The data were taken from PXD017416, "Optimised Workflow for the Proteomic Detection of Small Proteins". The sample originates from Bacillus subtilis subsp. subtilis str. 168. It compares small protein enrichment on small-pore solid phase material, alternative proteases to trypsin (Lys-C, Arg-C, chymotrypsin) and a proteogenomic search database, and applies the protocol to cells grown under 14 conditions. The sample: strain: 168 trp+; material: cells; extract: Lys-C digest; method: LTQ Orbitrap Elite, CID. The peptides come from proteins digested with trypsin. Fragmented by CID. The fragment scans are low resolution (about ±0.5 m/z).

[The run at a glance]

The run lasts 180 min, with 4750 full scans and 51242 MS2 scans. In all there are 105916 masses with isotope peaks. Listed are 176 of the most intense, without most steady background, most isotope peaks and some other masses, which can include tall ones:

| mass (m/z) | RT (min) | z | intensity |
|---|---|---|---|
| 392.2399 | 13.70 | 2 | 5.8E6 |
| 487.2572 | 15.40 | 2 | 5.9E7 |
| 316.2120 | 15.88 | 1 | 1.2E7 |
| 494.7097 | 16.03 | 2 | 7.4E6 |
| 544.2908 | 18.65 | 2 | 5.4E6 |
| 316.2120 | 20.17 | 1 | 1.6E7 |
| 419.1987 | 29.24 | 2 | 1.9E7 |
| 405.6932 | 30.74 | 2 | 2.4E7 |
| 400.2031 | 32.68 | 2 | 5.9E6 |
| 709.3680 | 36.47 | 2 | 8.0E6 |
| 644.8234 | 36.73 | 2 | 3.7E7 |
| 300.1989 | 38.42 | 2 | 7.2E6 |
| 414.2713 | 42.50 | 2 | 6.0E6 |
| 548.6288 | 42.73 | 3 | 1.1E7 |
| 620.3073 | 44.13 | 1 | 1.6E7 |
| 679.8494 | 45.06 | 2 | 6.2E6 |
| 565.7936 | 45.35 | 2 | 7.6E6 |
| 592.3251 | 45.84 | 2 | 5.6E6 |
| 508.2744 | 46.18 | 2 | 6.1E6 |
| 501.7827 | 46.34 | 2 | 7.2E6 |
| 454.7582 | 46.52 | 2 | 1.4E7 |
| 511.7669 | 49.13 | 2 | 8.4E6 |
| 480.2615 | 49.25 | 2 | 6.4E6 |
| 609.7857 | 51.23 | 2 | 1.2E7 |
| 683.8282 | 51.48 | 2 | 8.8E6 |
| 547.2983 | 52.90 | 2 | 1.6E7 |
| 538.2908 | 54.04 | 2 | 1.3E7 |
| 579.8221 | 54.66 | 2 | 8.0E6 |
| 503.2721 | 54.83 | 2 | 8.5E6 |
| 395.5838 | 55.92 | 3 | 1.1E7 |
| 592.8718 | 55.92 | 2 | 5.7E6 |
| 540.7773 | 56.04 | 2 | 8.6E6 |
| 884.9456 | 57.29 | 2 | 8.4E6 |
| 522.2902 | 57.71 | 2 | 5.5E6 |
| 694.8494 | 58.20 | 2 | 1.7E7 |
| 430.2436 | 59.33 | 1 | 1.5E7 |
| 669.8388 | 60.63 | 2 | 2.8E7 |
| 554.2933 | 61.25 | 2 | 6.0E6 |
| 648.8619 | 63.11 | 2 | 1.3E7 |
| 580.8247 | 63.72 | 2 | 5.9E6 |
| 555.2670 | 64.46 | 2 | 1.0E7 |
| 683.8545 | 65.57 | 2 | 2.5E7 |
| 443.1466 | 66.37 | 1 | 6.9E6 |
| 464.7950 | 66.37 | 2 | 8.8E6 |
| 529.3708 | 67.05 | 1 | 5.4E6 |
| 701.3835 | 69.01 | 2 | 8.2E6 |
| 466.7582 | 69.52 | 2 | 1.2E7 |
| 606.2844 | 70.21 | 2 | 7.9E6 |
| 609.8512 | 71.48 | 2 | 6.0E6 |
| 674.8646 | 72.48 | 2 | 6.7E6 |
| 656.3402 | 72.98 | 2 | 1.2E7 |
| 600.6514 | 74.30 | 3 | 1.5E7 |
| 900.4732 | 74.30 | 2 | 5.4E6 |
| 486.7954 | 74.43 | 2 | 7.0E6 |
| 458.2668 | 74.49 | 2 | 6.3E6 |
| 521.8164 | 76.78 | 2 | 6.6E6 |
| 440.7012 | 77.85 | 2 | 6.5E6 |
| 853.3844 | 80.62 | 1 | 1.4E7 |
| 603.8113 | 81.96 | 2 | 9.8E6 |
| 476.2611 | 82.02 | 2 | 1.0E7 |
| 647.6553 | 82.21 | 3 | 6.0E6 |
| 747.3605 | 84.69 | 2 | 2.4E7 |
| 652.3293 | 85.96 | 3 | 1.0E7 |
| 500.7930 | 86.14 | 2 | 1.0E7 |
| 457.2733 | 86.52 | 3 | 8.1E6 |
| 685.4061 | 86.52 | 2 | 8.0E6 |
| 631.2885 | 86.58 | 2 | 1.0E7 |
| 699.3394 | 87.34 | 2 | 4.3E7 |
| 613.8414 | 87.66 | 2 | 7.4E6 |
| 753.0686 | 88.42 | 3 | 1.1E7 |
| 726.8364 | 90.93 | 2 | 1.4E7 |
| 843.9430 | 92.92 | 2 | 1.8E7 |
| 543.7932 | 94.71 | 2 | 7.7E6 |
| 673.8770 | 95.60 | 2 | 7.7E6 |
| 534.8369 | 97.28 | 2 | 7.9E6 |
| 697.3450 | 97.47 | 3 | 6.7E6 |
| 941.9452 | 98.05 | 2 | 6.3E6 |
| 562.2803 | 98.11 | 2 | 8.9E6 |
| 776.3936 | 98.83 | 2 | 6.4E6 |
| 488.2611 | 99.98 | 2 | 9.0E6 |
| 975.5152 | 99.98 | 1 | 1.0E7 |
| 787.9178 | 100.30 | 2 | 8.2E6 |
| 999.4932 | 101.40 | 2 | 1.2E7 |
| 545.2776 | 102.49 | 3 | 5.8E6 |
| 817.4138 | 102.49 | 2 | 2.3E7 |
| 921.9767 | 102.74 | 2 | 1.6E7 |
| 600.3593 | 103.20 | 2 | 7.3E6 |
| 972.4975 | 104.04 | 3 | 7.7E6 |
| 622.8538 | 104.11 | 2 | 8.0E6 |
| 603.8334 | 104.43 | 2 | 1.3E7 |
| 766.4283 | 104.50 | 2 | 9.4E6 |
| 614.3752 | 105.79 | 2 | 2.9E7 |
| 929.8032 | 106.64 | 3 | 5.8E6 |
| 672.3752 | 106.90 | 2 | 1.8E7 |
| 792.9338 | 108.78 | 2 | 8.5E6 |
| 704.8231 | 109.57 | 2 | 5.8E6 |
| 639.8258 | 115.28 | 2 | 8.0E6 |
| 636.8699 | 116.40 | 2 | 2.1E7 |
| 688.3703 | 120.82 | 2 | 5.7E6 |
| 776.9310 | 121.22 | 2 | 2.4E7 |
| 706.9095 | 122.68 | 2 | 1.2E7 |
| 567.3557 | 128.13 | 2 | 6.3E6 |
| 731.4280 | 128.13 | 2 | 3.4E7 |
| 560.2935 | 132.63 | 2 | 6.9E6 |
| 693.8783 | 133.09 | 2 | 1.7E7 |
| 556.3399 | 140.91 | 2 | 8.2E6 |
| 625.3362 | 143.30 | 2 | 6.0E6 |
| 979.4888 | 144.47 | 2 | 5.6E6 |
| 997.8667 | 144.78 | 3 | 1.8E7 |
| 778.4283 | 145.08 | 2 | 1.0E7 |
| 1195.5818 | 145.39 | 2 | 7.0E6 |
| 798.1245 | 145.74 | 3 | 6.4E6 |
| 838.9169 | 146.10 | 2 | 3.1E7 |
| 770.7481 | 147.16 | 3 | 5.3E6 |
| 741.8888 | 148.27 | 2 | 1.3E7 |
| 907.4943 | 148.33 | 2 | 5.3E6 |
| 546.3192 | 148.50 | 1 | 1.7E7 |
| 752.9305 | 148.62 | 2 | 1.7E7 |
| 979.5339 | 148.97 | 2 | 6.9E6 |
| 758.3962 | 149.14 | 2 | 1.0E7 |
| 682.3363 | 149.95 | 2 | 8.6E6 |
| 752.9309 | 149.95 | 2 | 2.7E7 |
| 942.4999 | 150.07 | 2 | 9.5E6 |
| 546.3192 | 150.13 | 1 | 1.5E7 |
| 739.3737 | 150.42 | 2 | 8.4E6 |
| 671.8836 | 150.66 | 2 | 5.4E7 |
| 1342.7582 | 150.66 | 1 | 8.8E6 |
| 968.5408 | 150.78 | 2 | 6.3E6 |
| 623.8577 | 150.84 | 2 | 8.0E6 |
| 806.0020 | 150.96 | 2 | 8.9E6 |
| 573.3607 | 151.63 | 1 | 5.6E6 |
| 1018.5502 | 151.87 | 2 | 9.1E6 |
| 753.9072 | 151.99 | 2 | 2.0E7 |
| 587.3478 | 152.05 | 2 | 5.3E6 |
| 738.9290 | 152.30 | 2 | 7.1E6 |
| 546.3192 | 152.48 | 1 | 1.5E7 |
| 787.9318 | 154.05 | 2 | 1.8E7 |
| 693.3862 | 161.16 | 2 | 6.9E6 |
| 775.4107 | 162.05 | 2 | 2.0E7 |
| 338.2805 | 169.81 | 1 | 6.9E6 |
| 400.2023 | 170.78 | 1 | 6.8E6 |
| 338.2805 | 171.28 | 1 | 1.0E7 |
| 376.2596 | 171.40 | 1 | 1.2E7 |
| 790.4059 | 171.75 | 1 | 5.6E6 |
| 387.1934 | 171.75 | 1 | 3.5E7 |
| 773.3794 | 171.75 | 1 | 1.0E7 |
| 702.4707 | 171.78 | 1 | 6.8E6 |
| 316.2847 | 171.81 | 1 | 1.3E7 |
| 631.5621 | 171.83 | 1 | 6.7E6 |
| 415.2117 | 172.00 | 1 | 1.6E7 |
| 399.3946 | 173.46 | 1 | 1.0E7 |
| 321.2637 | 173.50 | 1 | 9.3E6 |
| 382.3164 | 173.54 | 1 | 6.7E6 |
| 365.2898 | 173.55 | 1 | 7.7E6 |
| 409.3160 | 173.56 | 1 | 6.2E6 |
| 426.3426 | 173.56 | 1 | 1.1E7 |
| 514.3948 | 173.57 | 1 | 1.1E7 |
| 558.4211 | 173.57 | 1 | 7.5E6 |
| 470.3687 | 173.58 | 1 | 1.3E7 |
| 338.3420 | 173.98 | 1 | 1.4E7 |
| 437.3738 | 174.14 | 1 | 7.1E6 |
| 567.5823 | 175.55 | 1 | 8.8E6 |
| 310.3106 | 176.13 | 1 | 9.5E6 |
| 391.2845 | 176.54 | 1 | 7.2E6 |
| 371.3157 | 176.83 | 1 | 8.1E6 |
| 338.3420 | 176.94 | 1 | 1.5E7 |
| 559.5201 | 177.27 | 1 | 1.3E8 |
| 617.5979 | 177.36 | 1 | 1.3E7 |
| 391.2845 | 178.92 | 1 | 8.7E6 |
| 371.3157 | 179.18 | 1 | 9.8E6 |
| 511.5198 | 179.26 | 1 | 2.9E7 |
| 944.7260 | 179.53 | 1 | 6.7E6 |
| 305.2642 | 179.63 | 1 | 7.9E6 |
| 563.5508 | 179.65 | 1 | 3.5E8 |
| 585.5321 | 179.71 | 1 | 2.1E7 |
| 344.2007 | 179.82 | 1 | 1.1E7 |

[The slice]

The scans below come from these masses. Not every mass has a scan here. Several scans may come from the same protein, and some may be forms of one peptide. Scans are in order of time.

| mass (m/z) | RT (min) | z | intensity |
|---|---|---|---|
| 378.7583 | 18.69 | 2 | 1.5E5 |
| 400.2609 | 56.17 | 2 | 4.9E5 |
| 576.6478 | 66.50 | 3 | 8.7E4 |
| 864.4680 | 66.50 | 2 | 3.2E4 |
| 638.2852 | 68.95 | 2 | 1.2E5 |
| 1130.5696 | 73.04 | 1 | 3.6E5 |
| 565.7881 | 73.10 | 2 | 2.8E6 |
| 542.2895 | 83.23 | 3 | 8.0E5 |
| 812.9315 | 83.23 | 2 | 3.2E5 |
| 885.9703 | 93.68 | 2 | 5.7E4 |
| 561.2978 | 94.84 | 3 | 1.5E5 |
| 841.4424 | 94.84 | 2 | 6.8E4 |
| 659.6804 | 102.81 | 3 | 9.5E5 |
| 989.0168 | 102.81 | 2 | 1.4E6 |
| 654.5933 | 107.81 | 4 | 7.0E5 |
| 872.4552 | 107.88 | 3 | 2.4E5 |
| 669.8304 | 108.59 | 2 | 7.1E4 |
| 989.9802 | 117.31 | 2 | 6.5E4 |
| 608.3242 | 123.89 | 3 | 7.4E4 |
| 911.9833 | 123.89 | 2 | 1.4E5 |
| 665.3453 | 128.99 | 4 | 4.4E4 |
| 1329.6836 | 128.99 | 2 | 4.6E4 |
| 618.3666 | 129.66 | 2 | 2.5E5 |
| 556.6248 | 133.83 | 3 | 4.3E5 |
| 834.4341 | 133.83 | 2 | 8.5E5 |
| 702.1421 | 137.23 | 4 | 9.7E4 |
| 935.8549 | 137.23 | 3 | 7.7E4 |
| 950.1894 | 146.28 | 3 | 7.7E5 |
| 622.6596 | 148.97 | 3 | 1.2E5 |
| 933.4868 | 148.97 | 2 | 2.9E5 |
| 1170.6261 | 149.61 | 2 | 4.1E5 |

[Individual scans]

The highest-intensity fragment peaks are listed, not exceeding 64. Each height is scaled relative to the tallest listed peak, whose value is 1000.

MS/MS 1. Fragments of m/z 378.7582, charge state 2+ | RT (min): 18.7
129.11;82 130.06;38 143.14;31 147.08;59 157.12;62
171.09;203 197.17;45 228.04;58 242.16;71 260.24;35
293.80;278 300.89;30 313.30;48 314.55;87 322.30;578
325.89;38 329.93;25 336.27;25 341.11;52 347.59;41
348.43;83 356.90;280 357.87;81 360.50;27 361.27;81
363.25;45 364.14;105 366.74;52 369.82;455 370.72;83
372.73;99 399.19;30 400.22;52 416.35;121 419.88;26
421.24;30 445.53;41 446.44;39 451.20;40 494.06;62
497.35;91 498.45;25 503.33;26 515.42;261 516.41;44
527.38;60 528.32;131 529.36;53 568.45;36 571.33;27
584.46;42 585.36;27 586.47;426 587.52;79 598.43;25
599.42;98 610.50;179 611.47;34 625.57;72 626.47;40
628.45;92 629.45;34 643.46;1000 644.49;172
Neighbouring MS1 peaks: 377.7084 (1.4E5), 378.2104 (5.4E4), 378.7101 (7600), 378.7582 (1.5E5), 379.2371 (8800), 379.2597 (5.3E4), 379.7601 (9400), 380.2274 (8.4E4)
Annotated peaks: y1 at 147.08, y2 at 260.24, y3 at 416.35, y4 at 515.42, y5 at 586.47, y5²⁺ at 293.80, y6 at 643.46, y6²⁺ at 322.30, b2 at 171.09, b3 at 242.16, b5 at 497.35, b6 at 610.50, y1-H2O at 129.11, a2 at 143.14, precursor-H2O²⁺ at 369.82, y4 M+1 at 516.41, y5 M+1 at 587.52, b6 M+1 at 611.47, y6 M+1 at 644.49
Proposed sequence: IGAVRLK, 99%
Source protein: ATP synthase epsilon chain (atpC, P37812)

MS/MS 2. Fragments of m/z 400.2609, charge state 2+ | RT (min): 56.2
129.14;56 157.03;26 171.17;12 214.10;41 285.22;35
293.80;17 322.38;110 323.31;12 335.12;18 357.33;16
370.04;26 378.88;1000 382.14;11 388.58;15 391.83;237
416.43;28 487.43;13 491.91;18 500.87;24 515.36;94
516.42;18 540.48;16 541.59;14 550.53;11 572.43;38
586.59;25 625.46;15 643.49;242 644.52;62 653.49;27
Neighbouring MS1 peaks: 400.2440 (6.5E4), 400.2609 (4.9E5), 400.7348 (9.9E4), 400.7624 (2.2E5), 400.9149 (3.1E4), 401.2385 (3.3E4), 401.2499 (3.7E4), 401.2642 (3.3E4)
Against scan 1, this peptide measures about 43.01 Da heavier. Shared peaks include scan 1's y3, y4, y5, y6 and y6²⁺. Moved by the same mass: scan 1's b2 to 214.10, b3 to 285.22, b6 to 653.49.
Annotated peaks: y3 at 416.43, y4 at 515.36, y5 at 586.59, y6 at 643.49, y6²⁺ at 322.38, b1 at 157.03, b2 at 214.10, b3 at 285.22, b6 at 653.49, y4 M+1 at 516.42, y6 M+1 at 644.52
Proposed sequence: [+43.0058]-IGAVRLK, 80%
Source protein: ATP synthase epsilon chain (atpC, P37812), if the peptide is right

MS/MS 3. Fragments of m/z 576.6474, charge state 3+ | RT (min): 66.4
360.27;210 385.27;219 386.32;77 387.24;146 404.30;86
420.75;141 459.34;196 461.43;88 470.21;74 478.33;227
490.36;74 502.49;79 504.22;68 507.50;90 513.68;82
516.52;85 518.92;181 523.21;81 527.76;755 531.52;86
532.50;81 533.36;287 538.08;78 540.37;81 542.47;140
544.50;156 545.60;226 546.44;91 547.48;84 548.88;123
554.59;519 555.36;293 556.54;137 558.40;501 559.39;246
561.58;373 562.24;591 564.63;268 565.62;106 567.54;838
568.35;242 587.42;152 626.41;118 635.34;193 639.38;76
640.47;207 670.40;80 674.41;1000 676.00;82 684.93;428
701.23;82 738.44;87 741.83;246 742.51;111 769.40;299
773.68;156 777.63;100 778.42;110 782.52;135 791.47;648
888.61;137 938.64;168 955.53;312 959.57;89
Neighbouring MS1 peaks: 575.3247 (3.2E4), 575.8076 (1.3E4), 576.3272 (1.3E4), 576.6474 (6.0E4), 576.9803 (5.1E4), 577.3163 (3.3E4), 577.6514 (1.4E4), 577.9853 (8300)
Annotated peaks: y3 at 360.27, y4 at 459.34, y5 at 587.42, y6 at 674.41, y8 at 888.61, y9 at 959.57, b4 at 470.21, b6 at 640.47, b7 at 769.40, b7²⁺ at 385.27, b8²⁺ at 420.75, b9 at 955.53, b9²⁺ at 478.33, b10²⁺ at 527.76, b12²⁺ at 635.34, b13²⁺ at 684.93, b14²⁺ at 741.83, b15²⁺ at 791.47
Proposed sequence: RIAEGLEADVSQVNVK, 99%
Source protein: 2-C-methyl-D-erythritol 2,4-cyclodiphosphate synthase (ispF, Q06756)

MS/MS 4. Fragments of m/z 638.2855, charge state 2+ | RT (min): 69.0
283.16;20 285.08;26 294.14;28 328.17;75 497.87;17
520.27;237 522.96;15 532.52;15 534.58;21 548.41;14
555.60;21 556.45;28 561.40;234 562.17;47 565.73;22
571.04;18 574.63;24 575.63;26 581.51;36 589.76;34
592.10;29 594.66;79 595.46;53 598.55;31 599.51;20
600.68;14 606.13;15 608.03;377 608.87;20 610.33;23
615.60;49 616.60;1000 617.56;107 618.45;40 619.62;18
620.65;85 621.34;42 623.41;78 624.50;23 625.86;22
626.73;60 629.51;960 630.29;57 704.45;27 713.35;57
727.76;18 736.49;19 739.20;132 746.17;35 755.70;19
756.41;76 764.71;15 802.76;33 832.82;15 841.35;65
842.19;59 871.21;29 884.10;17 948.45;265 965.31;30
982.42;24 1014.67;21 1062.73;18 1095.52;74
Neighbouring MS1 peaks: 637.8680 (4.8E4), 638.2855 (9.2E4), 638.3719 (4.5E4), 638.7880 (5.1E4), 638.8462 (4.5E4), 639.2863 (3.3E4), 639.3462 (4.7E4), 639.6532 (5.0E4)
Annotated peaks: y2 at 294.14, y4 at 520.27, y8 at 948.45, y9 at 1095.52, b2 at 328.17, b6 at 756.41, b8 at 982.42, precursor-H2O²⁺ at 629.51
Proposed sequence: [+43.0058]-HFPDTDPEFK, 90%
Source protein: 2-C-methyl-D-erythritol 2,4-cyclodiphosphate synthase (ispF, Q06756)

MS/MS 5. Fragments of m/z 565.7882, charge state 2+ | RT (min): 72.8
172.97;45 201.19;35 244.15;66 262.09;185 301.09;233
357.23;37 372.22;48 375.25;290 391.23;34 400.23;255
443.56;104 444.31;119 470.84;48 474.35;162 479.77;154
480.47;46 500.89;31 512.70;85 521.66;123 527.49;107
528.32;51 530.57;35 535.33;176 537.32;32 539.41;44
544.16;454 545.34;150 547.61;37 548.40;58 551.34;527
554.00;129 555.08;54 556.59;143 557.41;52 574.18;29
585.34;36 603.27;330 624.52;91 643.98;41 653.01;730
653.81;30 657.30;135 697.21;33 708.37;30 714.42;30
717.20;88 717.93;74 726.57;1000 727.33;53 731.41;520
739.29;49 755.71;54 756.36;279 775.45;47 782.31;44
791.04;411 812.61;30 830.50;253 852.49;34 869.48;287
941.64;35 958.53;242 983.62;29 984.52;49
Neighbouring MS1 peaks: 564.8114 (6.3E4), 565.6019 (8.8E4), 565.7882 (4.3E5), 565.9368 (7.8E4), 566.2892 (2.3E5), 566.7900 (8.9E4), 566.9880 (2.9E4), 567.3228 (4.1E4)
Annotated peaks: y2 at 262.09, y3 at 375.25, y4 at 474.35, y5 at 603.27, y6 at 731.41, y7 at 830.50, y8 at 958.53, y8²⁺ at 479.77, b1 at 172.97, b2 at 301.09, b3 at 400.23, b5 at 657.30, b6 at 756.36, b7 at 869.48, b8 at 984.52, y2-H2O at 244.15, y5-H2O at 585.34, y6-NH3 at 714.42, b6-NH3 at 739.29, b7-NH3 at 852.49, a3 at 372.22
Proposed sequence: [+43.0058]-EQVQEVLDK, 90%
Source protein: Putative nitrogen fixation protein YutI (yutI, O32119)

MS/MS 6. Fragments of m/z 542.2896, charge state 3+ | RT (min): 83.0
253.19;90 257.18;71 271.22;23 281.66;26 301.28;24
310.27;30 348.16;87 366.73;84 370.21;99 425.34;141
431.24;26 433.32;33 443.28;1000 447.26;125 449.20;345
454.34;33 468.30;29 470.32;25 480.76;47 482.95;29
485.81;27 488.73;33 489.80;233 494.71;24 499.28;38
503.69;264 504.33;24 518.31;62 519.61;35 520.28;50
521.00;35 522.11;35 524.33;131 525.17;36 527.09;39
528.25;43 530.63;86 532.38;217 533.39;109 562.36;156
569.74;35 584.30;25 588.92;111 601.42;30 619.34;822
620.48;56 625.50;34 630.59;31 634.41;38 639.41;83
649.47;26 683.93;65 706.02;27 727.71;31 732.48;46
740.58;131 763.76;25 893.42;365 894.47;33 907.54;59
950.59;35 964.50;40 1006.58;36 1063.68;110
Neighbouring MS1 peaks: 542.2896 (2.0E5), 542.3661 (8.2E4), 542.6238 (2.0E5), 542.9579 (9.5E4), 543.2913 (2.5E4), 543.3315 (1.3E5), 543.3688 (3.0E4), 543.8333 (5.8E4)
Annotated peaks: y3 at 348.16, y4 at 449.20, y5 at 562.36, y5²⁺ at 281.66, y6 at 619.34, y7 at 732.48, y7²⁺ at 366.73, y9²⁺ at 488.73, b6 at 649.47, b8 at 893.42, b8²⁺ at 447.26, b9 at 1006.58, b9²⁺ at 503.69, b10 at 1063.68, b10²⁺ at 532.38, b11²⁺ at 588.92, b12²⁺ at 639.41, y6-H2O at 601.42, b5-H2O at 518.31, y6 M+1 at 620.48, b8 M+1 at 894.47
Proposed sequence: VAEHVLDEIGITSNK, 99%
Source protein: Serine hydroxymethyltransferase (glyA, P39148)

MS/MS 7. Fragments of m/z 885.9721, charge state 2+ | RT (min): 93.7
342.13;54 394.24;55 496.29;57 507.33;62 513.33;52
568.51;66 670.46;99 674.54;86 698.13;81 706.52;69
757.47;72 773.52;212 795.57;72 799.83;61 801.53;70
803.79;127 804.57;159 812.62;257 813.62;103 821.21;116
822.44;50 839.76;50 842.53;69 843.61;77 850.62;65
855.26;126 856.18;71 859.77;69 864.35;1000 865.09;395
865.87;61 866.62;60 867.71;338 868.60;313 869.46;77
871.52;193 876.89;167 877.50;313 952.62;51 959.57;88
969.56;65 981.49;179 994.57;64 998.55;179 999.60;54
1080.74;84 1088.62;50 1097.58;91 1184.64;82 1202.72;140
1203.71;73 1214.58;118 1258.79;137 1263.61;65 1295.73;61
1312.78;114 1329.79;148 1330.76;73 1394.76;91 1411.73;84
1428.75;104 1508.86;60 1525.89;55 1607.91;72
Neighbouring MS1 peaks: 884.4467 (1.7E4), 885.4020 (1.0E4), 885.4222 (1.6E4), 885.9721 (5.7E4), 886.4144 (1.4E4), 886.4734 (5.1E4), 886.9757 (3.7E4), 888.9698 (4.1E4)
Compared with scan 3, the neutral mass is about 43.01 Da heavier. Recurring here: scan 3's y6 and y9. Shifted by that mass, divided by the ion's charge: that scan's b4 to 513.33, b7 to 812.62, b9 to 998.55, b13²⁺ to 706.52.
Annotated peaks: y6 at 674.54, y7 at 773.52, y9 at 959.57, y10 at 1088.62, y12 at 1258.79, b4 at 513.33, b7 at 812.62, b9 at 998.55, b10 at 1097.58, b11 at 1184.64, b12 at 1312.78, b13 at 1411.73, b13²⁺ at 706.52, b14 at 1525.89, y8-NH3 at 871.52, b4-NH3 at 496.29, b7-NH3 at 795.57, b9-NH3 at 981.49, b12-NH3 at 1295.73, b13-NH3 at 1394.76, b14-NH3 at 1508.86, b15-NH3 at 1607.91, precursor-H2O²⁺ at 876.89, b7 M+1 at 813.62, b9 M+1 at 999.60
Proposed sequence: [+43.0058]-RIAEGLEADVSQVNVK, 80%
Source protein: 2-C-methyl-D-erythritol 2,4-cyclodiphosphate synthase (ispF, Q06756), if the peptide is right

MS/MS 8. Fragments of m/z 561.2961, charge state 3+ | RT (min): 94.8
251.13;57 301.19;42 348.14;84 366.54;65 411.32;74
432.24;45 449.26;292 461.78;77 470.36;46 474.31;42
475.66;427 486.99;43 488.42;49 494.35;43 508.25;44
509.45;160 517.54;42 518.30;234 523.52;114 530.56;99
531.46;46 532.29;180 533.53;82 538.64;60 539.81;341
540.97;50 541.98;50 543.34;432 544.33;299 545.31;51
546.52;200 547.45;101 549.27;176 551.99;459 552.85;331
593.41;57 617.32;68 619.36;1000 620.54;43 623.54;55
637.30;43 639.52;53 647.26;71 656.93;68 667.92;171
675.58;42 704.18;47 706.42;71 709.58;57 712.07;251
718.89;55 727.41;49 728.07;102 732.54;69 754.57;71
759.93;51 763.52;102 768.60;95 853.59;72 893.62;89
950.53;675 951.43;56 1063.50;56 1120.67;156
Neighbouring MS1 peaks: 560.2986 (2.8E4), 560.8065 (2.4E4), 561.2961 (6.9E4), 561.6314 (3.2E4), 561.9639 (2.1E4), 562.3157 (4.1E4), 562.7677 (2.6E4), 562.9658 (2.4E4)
Compared with scan 6, the neutral mass is about 57.02 Da heavier. Recurring here: that scan's y3, y4, y6 and y7. Moved by the same mass, divided by the ion's charge: scan 6's b6 to 706.42, b8 to 950.53, b8²⁺ to 475.66, b9 to 1063.50, b9²⁺ to 532.29.
Annotated peaks: y3 at 348.14, y4 at 449.26, y6 at 619.36, y7 at 732.54, y13²⁺ at 728.07, y14²⁺ at 763.52, y14³⁺ at 509.45, b4 at 494.35, b5 at 593.41, b6 at 706.42, b7²⁺ at 411.32, b8 at 950.53, b8²⁺ at 475.66, b9 at 1063.50, b9²⁺ at 532.29, b10 at 1120.67, b11²⁺ at 617.32, b12²⁺ at 667.92, b14²⁺ at 768.60, y4-NH3 at 432.24, b9-H2O²⁺ at 523.52, b10-H2O²⁺ at 551.99, y6 M+1 at 620.54, b8 M+1 at 951.43
Proposed sequence: [+57.0215]-VAEHVLDEIGITSNK, 85%
Source protein: Serine hydroxymethyltransferase (glyA, P39148)

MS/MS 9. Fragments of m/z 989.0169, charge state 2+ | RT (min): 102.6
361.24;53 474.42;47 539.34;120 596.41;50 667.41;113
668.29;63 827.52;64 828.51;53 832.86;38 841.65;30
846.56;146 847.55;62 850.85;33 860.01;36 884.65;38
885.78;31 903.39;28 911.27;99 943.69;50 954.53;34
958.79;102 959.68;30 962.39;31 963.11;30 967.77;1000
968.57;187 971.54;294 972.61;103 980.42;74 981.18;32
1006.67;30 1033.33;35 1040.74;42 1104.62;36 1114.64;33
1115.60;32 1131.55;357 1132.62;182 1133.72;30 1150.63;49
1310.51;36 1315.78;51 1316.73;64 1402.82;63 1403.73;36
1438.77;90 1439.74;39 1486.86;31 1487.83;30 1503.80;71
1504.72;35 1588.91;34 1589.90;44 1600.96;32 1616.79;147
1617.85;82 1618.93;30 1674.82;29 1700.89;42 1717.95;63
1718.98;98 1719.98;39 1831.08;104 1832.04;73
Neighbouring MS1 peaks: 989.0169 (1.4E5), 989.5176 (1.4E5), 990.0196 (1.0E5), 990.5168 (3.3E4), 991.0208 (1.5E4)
Annotated peaks: y3 at 361.24, y4 at 474.42, y8 at 846.56, y9 at 1006.67, y11 at 1150.63, y14 at 1438.77, y17²⁺ at 911.27, b4 at 539.34, b5 at 596.41, b6 at 667.41, b7 at 827.52, b8 at 884.65, b9 at 971.54, b10 at 1131.55, b12 at 1315.78, b13 at 1402.82, b14 at 1503.80, b15 at 1616.79, b16 at 1717.95, b17 at 1831.08, b9-NH3 at 954.53, b10-NH3 at 1114.64, b14-NH3 at 1486.86, b16-NH3 at 1700.89, a15 at 1588.91, b6 M+1 at 668.29, y8 M+1 at 847.55, b9 M+1 at 972.61, b13 M+1 at 1403.73, y14 M+1 at 1439.74, b14-NH3 M+1 at 1487.83, b14 M+1 at 1504.72, b15 M+1 at 1617.85, b17 M+1 at 1832.04
Proposed sequence: [+43.0058]-LRLLGAC[+57.0215]GSC[+57.0215]PSSTITLK, 90%
Source protein: Putative nitrogen fixation protein YutI (yutI, O32119)

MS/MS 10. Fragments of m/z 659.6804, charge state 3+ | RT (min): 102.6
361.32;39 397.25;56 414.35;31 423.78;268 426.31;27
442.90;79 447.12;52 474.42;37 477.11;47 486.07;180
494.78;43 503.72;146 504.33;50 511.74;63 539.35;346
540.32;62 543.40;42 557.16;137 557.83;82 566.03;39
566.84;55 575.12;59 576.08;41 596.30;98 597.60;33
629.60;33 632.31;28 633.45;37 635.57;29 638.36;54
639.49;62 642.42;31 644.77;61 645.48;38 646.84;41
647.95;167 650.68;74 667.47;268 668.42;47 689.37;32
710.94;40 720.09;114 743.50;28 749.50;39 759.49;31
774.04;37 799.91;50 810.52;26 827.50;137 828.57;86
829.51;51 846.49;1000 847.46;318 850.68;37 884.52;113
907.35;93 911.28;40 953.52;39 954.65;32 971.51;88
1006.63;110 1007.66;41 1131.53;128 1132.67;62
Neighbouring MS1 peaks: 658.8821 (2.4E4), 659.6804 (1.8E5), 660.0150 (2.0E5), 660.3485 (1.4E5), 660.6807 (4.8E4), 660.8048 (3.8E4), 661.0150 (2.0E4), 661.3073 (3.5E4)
Same neutral mass as scan 9, in a different charge state and at about the same time. The peaks in common include scan 9's b7, b8, b9, b10, y3, y4, y8 and y9.
Annotated peaks: y3 at 361.32, y4 at 474.42, y7 at 749.50, y8 at 846.49, y8²⁺ at 423.78, y9 at 1006.63, y9²⁺ at 503.72, y14²⁺ at 720.09, b3 at 426.31, b4 at 539.35, b5 at 596.30, b6 at 667.47, b7 at 827.50, b8 at 884.52, b9 at 971.51, b9²⁺ at 486.07, b10 at 1131.53, b9-H2O at 953.52, b4 M+1 at 540.32, b6 M+1 at 668.42, b7 M+1 at 828.57, y8 M+1 at 847.46, y9 M+1 at 1007.66, b10 M+1 at 1132.67
Proposed sequence: [+43.0058]-LRLLGAC[+57.0215]GSC[+57.0215]PSSTITLK, 85%
Source protein: Putative nitrogen fixation protein YutI (yutI, O32119)

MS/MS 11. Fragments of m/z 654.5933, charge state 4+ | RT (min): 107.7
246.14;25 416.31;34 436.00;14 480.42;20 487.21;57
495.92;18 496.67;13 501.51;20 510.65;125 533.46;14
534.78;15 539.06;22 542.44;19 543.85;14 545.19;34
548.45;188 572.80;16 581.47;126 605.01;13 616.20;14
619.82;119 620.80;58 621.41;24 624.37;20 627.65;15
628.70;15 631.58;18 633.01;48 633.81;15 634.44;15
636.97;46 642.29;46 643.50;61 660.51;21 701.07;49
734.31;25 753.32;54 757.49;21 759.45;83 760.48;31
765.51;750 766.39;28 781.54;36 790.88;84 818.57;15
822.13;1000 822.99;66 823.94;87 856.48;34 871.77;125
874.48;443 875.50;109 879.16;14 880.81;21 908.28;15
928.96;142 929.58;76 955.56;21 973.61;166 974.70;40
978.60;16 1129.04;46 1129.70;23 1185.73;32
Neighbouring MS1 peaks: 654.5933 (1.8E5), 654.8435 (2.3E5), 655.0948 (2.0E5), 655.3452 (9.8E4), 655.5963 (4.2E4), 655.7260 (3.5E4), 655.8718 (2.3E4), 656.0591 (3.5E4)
Annotated peaks: y2 at 246.14, y4 at 416.31, y5 at 545.19, y6 at 660.51, y7 at 759.45, y8 at 874.48, y9 at 973.61, b12²⁺ at 701.07, b13²⁺ at 765.51, b13³⁺ at 510.65, b14²⁺ at 822.13, b14³⁺ at 548.45, b15²⁺ at 871.77, b15³⁺ at 581.47, b16²⁺ at 928.96, b16³⁺ at 619.82, b20²⁺ at 1129.04, b21²⁺ at 1185.73, b21³⁺ at 790.88, b22³⁺ at 823.94, y6-H2O at 642.29, y8-H2O at 856.48, y9-H2O at 955.56, y7 M+1 at 760.48, y8 M+1 at 875.50, y9 M+1 at 974.70
Proposed sequence: LRPFLLRDGGDC[+57.0215]ELVDVDEGIVK, 99%
Source protein: Putative nitrogen fixation protein YutI (yutI, O32119)

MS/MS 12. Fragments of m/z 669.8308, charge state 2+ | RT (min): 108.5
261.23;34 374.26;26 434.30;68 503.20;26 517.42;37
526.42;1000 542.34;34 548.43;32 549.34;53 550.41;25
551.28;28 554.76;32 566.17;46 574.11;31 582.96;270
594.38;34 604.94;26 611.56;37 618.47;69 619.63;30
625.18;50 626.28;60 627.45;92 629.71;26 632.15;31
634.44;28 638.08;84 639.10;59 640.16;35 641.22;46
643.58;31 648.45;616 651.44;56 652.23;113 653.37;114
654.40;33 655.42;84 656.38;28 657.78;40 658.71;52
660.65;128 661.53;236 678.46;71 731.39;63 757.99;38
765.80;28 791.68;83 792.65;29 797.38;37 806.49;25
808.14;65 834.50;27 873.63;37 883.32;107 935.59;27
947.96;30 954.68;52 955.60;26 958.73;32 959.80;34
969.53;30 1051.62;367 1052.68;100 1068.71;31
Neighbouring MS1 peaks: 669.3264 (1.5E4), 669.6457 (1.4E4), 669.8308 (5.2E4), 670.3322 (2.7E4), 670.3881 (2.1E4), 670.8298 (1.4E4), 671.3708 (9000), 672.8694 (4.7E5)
Annotated peaks: y3 at 434.30, y4 at 549.34, y5 at 678.46, y6 at 791.68, y7 at 954.68, y8 at 1051.62, y8²⁺ at 526.42, y9²⁺ at 582.96, b4 at 548.43, b5-H2O at 643.58, y4 M+1 at 550.41, y6 M+1 at 792.65, y7 M+1 at 955.60, y8 M+1 at 1052.68
Proposed sequence: [+43.0058]-MLPYIEDMRK, 90%
Source protein: 2-C-methyl-D-erythritol 2,4-cyclodiphosphate synthase (ispF, Q06756)

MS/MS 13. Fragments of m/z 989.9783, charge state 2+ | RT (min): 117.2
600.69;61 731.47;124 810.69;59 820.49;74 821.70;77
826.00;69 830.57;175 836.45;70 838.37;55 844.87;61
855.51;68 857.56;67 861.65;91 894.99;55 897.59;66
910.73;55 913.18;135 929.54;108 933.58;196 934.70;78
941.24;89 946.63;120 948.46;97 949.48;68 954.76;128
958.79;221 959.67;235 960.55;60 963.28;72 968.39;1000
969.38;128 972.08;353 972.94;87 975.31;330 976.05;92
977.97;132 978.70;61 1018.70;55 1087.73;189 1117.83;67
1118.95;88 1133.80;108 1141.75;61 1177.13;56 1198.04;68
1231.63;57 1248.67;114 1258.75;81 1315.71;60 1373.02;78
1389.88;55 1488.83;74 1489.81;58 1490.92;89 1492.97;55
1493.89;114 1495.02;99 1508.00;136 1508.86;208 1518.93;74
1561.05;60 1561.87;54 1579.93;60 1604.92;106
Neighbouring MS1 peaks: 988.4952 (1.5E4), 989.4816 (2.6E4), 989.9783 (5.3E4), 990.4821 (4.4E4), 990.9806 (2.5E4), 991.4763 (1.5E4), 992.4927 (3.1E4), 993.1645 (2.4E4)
Annotated peaks: y6 at 731.47, y7 at 830.57, y8 at 958.79, y9 at 1087.73, y10 at 1258.75, y11 at 1389.88, y12 at 1518.93, b10 at 1248.67, b13 at 1604.92, b10-NH3 at 1231.63, b12-NH3 at 1488.83, b12-NH3 M+1 at 1489.81
Proposed sequence: MTEVEMK[+43.0058]EQVQEVLDK, 40%
Source protein: Putative nitrogen fixation protein YutI (yutI, O32119), if the peptide is right

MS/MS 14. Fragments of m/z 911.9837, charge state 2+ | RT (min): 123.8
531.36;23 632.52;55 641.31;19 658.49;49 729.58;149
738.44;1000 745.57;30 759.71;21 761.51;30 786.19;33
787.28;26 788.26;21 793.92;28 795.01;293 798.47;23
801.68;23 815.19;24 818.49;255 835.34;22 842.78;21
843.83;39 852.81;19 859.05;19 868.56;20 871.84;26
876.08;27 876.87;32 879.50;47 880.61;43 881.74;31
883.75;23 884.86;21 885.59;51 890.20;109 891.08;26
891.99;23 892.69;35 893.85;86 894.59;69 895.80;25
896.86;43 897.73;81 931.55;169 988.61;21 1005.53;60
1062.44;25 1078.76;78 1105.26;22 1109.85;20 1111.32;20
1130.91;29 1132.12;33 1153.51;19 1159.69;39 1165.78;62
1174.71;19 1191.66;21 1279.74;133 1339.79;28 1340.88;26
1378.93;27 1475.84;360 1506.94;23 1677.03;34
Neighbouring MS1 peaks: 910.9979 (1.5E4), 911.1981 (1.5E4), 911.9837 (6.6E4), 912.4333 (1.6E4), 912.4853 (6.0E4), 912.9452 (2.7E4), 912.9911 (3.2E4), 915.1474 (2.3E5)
Annotated peaks: y5 at 531.36, y6 at 632.52, y7 at 761.51, y8 at 818.49, y9 at 931.55, y10 at 1078.76, y11 at 1165.78, y12 at 1279.74, y13 at 1378.93, y14 at 1475.84, y14²⁺ at 738.44, y15²⁺ at 795.01, b6 at 658.49, b7 at 745.57, b8 at 892.69, b9 at 1005.53, b11 at 1191.66, b14 at 1506.94, b16 at 1677.03, y14-H2O²⁺ at 729.58, b9-NH3 at 988.61, b11-NH3 at 1174.71
Proposed sequence: AYLPVNSFLGETVDGIK, 99%
Source protein: Ribosomal protein L11 methyltransferase (prmA, P54460)

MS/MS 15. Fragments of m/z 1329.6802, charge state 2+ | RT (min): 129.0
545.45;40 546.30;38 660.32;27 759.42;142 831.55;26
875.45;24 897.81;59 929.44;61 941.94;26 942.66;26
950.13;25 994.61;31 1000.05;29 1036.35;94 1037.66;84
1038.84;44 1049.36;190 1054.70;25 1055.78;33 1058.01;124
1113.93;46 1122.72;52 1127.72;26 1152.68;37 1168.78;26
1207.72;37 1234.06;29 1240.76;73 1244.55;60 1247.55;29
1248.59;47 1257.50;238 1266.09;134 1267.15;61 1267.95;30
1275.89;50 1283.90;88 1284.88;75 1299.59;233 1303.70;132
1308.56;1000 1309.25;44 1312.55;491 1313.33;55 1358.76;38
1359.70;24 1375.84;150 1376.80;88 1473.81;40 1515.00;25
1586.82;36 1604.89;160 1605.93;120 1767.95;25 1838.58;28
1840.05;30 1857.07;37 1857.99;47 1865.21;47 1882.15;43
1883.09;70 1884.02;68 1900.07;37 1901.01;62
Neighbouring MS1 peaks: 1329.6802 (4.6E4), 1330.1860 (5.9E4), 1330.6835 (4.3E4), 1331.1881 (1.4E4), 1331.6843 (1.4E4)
Annotated peaks: y5 at 545.45, y6 at 660.32, y7 at 759.42, y12 at 1375.84, y15 at 1604.89, b8 at 1054.70, b10 at 1168.78, b11 at 1283.90, b16 at 1900.07, b18²⁺ at 1058.01, y12-NH3 at 1358.76, y13-NH3 at 1473.81, y15-H2O at 1586.82, y17-H2O at 1857.99, b8-NH3 at 1037.66, b15-NH3 at 1767.95, b16-H2O at 1882.15, b16-NH3 at 1883.09, b8-NH3 M+1 at 1038.84, b11 M+1 at 1284.88, y12-NH3 M+1 at 1359.70, y12 M+1 at 1376.80, y15 M+1 at 1605.93, b16-NH3 M+1 at 1884.02
Proposed sequence: [+43.0058]-LRPFLLRDGGDC[+57.0215]ELVDVDEGIVK, 25%
Source protein: Putative nitrogen fixation protein YutI (yutI, O32119), if the peptide is right

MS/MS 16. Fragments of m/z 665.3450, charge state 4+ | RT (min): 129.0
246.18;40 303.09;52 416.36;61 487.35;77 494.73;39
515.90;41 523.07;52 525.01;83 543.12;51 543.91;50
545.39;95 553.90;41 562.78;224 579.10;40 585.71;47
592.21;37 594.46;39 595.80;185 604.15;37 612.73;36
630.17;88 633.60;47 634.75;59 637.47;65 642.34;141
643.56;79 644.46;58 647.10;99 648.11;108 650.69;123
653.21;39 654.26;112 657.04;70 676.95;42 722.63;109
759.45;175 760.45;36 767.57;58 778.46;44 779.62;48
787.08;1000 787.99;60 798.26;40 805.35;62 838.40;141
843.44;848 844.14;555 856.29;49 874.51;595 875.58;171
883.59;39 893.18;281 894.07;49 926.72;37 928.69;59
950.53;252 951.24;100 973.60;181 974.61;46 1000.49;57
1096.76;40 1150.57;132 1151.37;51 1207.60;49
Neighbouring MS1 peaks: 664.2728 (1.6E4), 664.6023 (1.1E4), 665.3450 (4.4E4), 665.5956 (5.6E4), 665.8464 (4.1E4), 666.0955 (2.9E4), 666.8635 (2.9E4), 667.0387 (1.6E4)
Against scan 11, this peptide measures about 43.01 Da heavier. Shared peaks include that scan's y2, y4, y5, y7, y8 and y9. Moved by the same mass, divided by the ion's charge: scan 11's b12²⁺ to 722.63, b13²⁺ to 787.08, b13³⁺ to 525.01, b14²⁺ to 843.44, b14³⁺ to 562.78.
Annotated peaks: y2 at 246.18, y4 at 416.36, y5 at 545.39, y7 at 759.45, y8 at 874.51, y9 at 973.60, y9²⁺ at 487.35, b12²⁺ at 722.63, b13²⁺ at 787.08, b13³⁺ at 525.01, b14²⁺ at 843.44, b14³⁺ at 562.78, b15²⁺ at 893.18, b15³⁺ at 595.80, b16²⁺ at 950.53, b22³⁺ at 838.40, b11²⁺ or y6-H2O at 642.34, b20²⁺ or b10-H2O at 1150.57, y7 M+1 at 760.45, y8 M+1 at 875.58, y9 M+1 at 974.61
Proposed sequence: [+43.0058]-LRPFLLRDGGDC[+57.0215]ELVDVDEGIVK, 55%
Source protein: Putative nitrogen fixation protein YutI (yutI, O32119), if the peptide is right

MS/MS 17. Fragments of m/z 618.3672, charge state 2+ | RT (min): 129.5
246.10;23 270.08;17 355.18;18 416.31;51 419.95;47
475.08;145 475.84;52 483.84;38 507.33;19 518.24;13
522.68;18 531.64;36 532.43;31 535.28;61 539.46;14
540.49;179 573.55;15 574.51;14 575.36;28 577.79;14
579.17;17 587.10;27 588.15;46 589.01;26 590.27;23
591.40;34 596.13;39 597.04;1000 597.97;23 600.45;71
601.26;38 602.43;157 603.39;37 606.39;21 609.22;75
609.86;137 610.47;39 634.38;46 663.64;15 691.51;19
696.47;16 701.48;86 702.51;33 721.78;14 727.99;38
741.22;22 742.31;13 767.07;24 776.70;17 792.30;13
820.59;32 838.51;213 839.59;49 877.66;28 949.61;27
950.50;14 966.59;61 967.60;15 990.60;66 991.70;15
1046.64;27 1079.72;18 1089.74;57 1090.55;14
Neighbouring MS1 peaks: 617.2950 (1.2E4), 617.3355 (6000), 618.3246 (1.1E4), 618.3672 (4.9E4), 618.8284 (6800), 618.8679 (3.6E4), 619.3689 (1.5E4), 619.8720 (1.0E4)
Annotated peaks: y2 at 246.10, y4 at 416.31, y5 at 602.43, y6 at 701.48, y7 at 838.51, y7²⁺ at 419.95, y8 at 966.59, y8²⁺ at 483.84, y9²⁺ at 540.49, b4 at 535.28, b5 at 634.38, b8 at 990.60, b9 at 1089.74, y8-NH3 at 949.61, a5 at 606.39, y5 M+1 at 603.39, y6 M+1 at 702.51, y7 M+1 at 839.59, y8-NH3 M+1 at 950.50, y8 M+1 at 967.60, b8 M+1 at 991.70, b9 M+1 at 1090.55
Proposed sequence: [+43.0058]-LLQHVWGIVK, 85%
Source protein: 2-C-methyl-D-erythritol 2,4-cyclodiphosphate synthase (ispF, Q06756)

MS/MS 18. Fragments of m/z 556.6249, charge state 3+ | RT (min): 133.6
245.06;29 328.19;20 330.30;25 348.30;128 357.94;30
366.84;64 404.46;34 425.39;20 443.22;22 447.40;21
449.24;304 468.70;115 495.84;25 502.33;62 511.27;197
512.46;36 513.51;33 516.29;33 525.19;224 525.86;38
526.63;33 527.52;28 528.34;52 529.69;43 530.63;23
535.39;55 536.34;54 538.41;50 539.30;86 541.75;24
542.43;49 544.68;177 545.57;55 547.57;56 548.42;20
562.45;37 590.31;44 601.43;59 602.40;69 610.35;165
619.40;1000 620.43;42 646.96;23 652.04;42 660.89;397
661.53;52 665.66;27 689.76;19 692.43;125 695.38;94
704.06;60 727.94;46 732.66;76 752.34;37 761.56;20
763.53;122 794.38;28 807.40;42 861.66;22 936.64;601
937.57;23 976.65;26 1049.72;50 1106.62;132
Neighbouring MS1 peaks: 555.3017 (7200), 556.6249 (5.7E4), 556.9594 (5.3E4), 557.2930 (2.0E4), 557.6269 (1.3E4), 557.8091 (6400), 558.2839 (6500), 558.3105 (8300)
Relative to scan 8, this peptide measures about 14.01 Da lighter. The peaks in common include that scan's y3, y4, y6, y13²⁺ and y14²⁺. Moved by the same mass, divided by the ion's charge: scan 8's b6 to 692.43, b7²⁺ to 404.46, b8 to 936.64, b8²⁺ to 468.70, b9 to 1049.72.
Annotated peaks: y3 at 348.30, y4 at 449.24, y5 at 562.45, y6 at 619.40, y7²⁺ at 366.84, y8 at 861.66, y9 at 976.65, y13²⁺ at 727.94, y14²⁺ at 763.53, b6 at 692.43, b7 at 807.40, b7²⁺ at 404.46, b8 at 936.64, b8²⁺ at 468.70, b9 at 1049.72, b9²⁺ at 525.19, b10 at 1106.62, b11²⁺ at 610.35, b12²⁺ at 660.89, b14²⁺ at 761.56, y3-H2O at 330.30, y6-NH3 at 602.40, b13-H2O²⁺ at 695.38, y6 M+1 at 620.43, b8 M+1 at 937.57
Proposed sequence: [+43.0058]-VAEHVLDEIGITSNK, 85%
Source protein: Serine hydroxymethyltransferase (glyA, P39148)

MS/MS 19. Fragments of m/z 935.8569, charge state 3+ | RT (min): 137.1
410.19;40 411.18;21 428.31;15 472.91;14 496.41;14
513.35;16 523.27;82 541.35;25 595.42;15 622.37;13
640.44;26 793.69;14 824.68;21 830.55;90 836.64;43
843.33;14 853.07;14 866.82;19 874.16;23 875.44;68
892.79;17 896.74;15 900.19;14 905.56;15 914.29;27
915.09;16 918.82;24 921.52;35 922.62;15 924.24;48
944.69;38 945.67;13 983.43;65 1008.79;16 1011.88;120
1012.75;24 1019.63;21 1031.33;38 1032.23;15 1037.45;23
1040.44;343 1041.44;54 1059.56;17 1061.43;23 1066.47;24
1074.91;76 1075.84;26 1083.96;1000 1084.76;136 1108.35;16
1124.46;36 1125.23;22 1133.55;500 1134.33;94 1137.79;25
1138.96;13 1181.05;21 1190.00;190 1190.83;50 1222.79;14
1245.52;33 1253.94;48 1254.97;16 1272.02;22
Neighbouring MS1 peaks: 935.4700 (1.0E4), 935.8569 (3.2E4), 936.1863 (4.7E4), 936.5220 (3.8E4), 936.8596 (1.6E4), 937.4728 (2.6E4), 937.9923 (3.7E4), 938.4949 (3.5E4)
Annotated peaks: y9 at 944.69, y19²⁺ at 1011.88, y20²⁺ at 1040.44, y21²⁺ at 1083.96, y22²⁺ at 1133.55, y23²⁺ at 1190.00, b5 at 541.35, b6 at 640.44, b16²⁺ at 824.68, b4-H2O at 410.19, b5-H2O at 523.27, y24-H2O³⁺ or y24-NH3³⁺ at 830.55, y9 M+1 at 945.67
Proposed sequence: EGIQLVSGGTDNHLILVDLRSLGLTGK, 99%
Source protein: Serine hydroxymethyltransferase (glyA, P39148)

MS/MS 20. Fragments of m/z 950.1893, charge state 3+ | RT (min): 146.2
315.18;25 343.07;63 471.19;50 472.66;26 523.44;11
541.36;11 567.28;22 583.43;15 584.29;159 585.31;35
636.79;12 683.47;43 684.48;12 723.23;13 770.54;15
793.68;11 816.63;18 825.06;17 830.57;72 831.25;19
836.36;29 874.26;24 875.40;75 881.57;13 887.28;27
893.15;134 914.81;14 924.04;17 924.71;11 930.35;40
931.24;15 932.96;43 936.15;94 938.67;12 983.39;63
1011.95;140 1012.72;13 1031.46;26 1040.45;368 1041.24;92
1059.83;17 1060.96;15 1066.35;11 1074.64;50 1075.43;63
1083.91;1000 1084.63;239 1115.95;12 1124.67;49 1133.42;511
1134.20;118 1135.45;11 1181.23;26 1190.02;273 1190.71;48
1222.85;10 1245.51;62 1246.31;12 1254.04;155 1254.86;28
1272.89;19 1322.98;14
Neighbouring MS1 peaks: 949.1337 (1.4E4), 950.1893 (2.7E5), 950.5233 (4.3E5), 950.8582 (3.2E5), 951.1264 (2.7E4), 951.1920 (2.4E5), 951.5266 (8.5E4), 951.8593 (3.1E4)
Relative to scan 19, the neutral mass is about 43.00 Da heavier. Shared peaks include scan 19's y19²⁺, y20²⁺, y21²⁺, y22²⁺ and y23²⁺. Shifted by that mass: scan 19's b5 to 584.29, b6 to 683.47.
Annotated peaks: y16²⁺ at 875.40, y18²⁺ at 983.39, y19²⁺ at 1011.95, y20²⁺ at 1040.45, y21²⁺ at 1083.91, y22²⁺ at 1133.42, y23²⁺ at 1190.02, y24²⁺ at 1254.04, y24³⁺ at 836.36, y26³⁺ at 893.15, b3 at 343.07, b4 at 471.19, b5 at 584.29, b6 at 683.47, y21-H2O²⁺ at 1074.64, b5-NH3 at 567.28, a3 at 315.18, b5 M+1 at 585.31, b6 M+1 at 684.48
Proposed sequence: [+43.0058]-EGIQLVSGGTDNHLILVDLRSLGLTGK, 90%
Source protein: Serine hydroxymethyltransferase (glyA, P39148)

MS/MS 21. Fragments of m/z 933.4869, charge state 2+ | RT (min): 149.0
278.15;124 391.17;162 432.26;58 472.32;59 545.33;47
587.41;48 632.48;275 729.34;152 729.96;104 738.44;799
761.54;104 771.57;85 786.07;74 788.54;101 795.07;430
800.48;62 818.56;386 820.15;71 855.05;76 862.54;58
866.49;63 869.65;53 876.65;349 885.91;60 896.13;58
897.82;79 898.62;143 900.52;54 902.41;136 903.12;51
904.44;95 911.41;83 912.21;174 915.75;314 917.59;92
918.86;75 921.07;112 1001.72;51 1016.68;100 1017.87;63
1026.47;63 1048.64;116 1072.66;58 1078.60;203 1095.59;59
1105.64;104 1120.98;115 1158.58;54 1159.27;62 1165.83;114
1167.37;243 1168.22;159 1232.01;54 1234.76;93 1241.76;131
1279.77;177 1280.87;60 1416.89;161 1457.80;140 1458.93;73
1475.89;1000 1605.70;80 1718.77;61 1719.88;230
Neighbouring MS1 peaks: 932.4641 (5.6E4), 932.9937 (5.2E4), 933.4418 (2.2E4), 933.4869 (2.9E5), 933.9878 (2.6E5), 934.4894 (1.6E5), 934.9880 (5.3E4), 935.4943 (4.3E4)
Compared with scan 14, the neutral mass is about 43.01 Da heavier. Shared peaks include scan 14's y7, y8, y10, y11, y12, y14, y14²⁺ and y15²⁺. Shifted by that mass: scan 14's b7 to 788.54, b9 to 1048.64, b11 to 1234.76, b16 to 1719.88.
Annotated peaks: y4 at 432.26, y6 at 632.48, y7 at 761.54, y8 at 818.56, y10 at 1078.60, y11 at 1165.83, y12 at 1279.77, y14 at 1475.89, y14²⁺ at 738.44, y15²⁺ at 795.07, y16²⁺ at 876.65, b2 at 278.15, b3 at 391.17, b5 at 587.41, b7 at 788.54, b9 at 1048.64, b10 at 1105.64, b11 at 1234.76, b16 at 1719.88, y8-H2O at 800.48, y14-H2O at 1457.80, y15-H2O²⁺ at 786.07, b7-NH3 at 771.57, b8-H2O at 917.59, b13-H2O at 1416.89, y12 M+1 at 1280.87
Proposed sequence: [+43.0058]-AYLPVNSFLGETVDGIK, 85%
Source protein: Ribosomal protein L11 methyltransferase (prmA, P54460)

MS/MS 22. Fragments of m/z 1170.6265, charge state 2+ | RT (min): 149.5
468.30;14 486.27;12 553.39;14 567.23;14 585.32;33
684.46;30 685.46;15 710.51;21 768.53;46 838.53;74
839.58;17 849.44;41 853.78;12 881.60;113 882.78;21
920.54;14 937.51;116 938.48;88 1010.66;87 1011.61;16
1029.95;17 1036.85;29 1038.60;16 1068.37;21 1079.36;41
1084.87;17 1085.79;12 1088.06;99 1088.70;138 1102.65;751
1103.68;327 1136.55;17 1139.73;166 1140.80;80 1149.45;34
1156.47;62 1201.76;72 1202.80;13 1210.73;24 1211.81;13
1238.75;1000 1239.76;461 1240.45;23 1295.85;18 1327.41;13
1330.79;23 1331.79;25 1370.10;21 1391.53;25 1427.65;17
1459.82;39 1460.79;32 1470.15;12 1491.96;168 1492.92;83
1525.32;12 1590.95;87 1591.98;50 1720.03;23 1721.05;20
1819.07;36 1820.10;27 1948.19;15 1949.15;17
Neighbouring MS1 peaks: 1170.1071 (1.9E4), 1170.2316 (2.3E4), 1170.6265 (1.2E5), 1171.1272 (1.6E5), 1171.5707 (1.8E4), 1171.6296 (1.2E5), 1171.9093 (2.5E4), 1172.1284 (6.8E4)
Annotated peaks: y7 at 849.44, y10 at 1102.65, y11 at 1201.76, y12 at 1330.79, y13 at 1459.82, b7 at 768.53, b8 at 881.60, b9 at 1010.66, b10 at 1139.73, b11 at 1238.75, b14 at 1491.96, b15 at 1590.95, b16 at 1720.03, b17 at 1819.07, b18 at 1948.19, b20²⁺ at 1088.06, a11 at 1210.73, b8 M+1 at 882.78, b9 M+1 at 1011.61, y10 M+1 at 1103.68, b10 M+1 at 1140.80, y11 M+1 at 1202.80, b11 M+1 at 1239.76, y13 M+1 at 1460.79, b14 M+1 at 1492.92, b15 M+1 at 1591.98, b16 M+1 at 1721.05, b17 M+1 at 1820.10, b18 M+1 at 1949.15
Proposed sequence: [+57.0215]-AGIERALLEEVPGVVEVEQVF, 65%
Source protein: Putative nitrogen fixation protein YutI (yutI, O32119), if the peptide is right

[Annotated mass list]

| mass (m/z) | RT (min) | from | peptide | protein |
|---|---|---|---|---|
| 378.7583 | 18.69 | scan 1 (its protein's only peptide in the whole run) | IGAVRLK | atpC (rests on one peptide) |
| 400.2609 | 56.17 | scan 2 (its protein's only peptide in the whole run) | [+43.0058]-IGAVRLK (uncertain) | atpC, if the peptide is right (rests on one peptide) |
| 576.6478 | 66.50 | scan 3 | RIAEGLEADVSQVNVK | ispF |
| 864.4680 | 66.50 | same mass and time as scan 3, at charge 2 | RIAEGLEADVSQVNVK | ispF |
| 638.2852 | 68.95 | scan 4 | [+43.0058]-HFPDTDPEFK | ispF |
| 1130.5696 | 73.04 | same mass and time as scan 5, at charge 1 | [+43.0058]-EQVQEVLDK | yutI |
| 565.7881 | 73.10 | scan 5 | [+43.0058]-EQVQEVLDK | yutI |
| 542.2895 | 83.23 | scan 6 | VAEHVLDEIGITSNK | glyA |
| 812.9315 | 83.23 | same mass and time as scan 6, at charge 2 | VAEHVLDEIGITSNK | glyA |
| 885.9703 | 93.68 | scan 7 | [+43.0058]-RIAEGLEADVSQVNVK (uncertain) | ispF, if the peptide is right |
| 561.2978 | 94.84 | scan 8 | [+57.0215]-VAEHVLDEIGITSNK | glyA |
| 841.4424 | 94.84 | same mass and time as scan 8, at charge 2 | [+57.0215]-VAEHVLDEIGITSNK | glyA |
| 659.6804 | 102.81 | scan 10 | [+43.0058]-LRLLGAC[+57.0215]GSC[+57.0215]PSSTITLK | yutI |
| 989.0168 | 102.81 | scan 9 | [+43.0058]-LRLLGAC[+57.0215]GSC[+57.0215]PSSTITLK | yutI |
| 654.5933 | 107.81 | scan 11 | LRPFLLRDGGDC[+57.0215]ELVDVDEGIVK | yutI |
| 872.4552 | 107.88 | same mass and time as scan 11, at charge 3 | LRPFLLRDGGDC[+57.0215]ELVDVDEGIVK | yutI |
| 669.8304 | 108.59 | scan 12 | [+43.0058]-MLPYIEDMRK | ispF |
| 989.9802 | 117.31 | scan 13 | MTEVEMK[+43.0058]EQVQEVLDK (only a guess) | yutI, if the peptide is right |
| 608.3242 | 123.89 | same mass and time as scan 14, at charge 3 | AYLPVNSFLGETVDGIK | prmA |
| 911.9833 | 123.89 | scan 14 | AYLPVNSFLGETVDGIK | prmA |
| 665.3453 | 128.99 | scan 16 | [+43.0058]-LRPFLLRDGGDC[+57.0215]ELVDVDEGIVK (uncertain) | yutI, if the peptide is right |
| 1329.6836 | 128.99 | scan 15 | [+43.0058]-LRPFLLRDGGDC[+57.0215]ELVDVDEGIVK (only a guess) | yutI, if the peptide is right |
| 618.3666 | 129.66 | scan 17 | [+43.0058]-LLQHVWGIVK | ispF |
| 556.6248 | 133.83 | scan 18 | [+43.0058]-VAEHVLDEIGITSNK | glyA |
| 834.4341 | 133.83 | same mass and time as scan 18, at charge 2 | [+43.0058]-VAEHVLDEIGITSNK | glyA |
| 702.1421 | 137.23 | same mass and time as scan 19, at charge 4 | EGIQLVSGGTDNHLILVDLRSLGLTGK | glyA |
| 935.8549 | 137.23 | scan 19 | EGIQLVSGGTDNHLILVDLRSLGLTGK | glyA |
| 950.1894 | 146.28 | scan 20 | [+43.0058]-EGIQLVSGGTDNHLILVDLRSLGLTGK | glyA |
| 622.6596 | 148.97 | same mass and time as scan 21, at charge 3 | [+43.0058]-AYLPVNSFLGETVDGIK | prmA |
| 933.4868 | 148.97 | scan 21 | [+43.0058]-AYLPVNSFLGETVDGIK | prmA |
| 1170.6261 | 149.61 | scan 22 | [+57.0215]-AGIERALLEEVPGVVEVEQVF (uncertain) | yutI, if the peptide is right |

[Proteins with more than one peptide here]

- Scans 3, 4, 12 and 17: 4 peptides of 2-C-methyl-D-erythritol 2,4-cyclodiphosphate synthase (ispF, Q06756). These scans cover residues 61-70, 77-86 and 106-131 of its 158 residues. Scan 7 may belong here too.
- Scans 5, 9, 10 and 11: 3 peptides of Putative nitrogen fixation protein YutI (yutI, O32119). These scans cover residues 41-90 of its 111 residues. Scans 13, 15, 16 and 22 may belong here too.
- Scans 6, 8, 18, 19 and 20: 2 peptides of Serine hydroxymethyltransferase (glyA, P39148). These scans cover residues 299-340 of its 415 residues.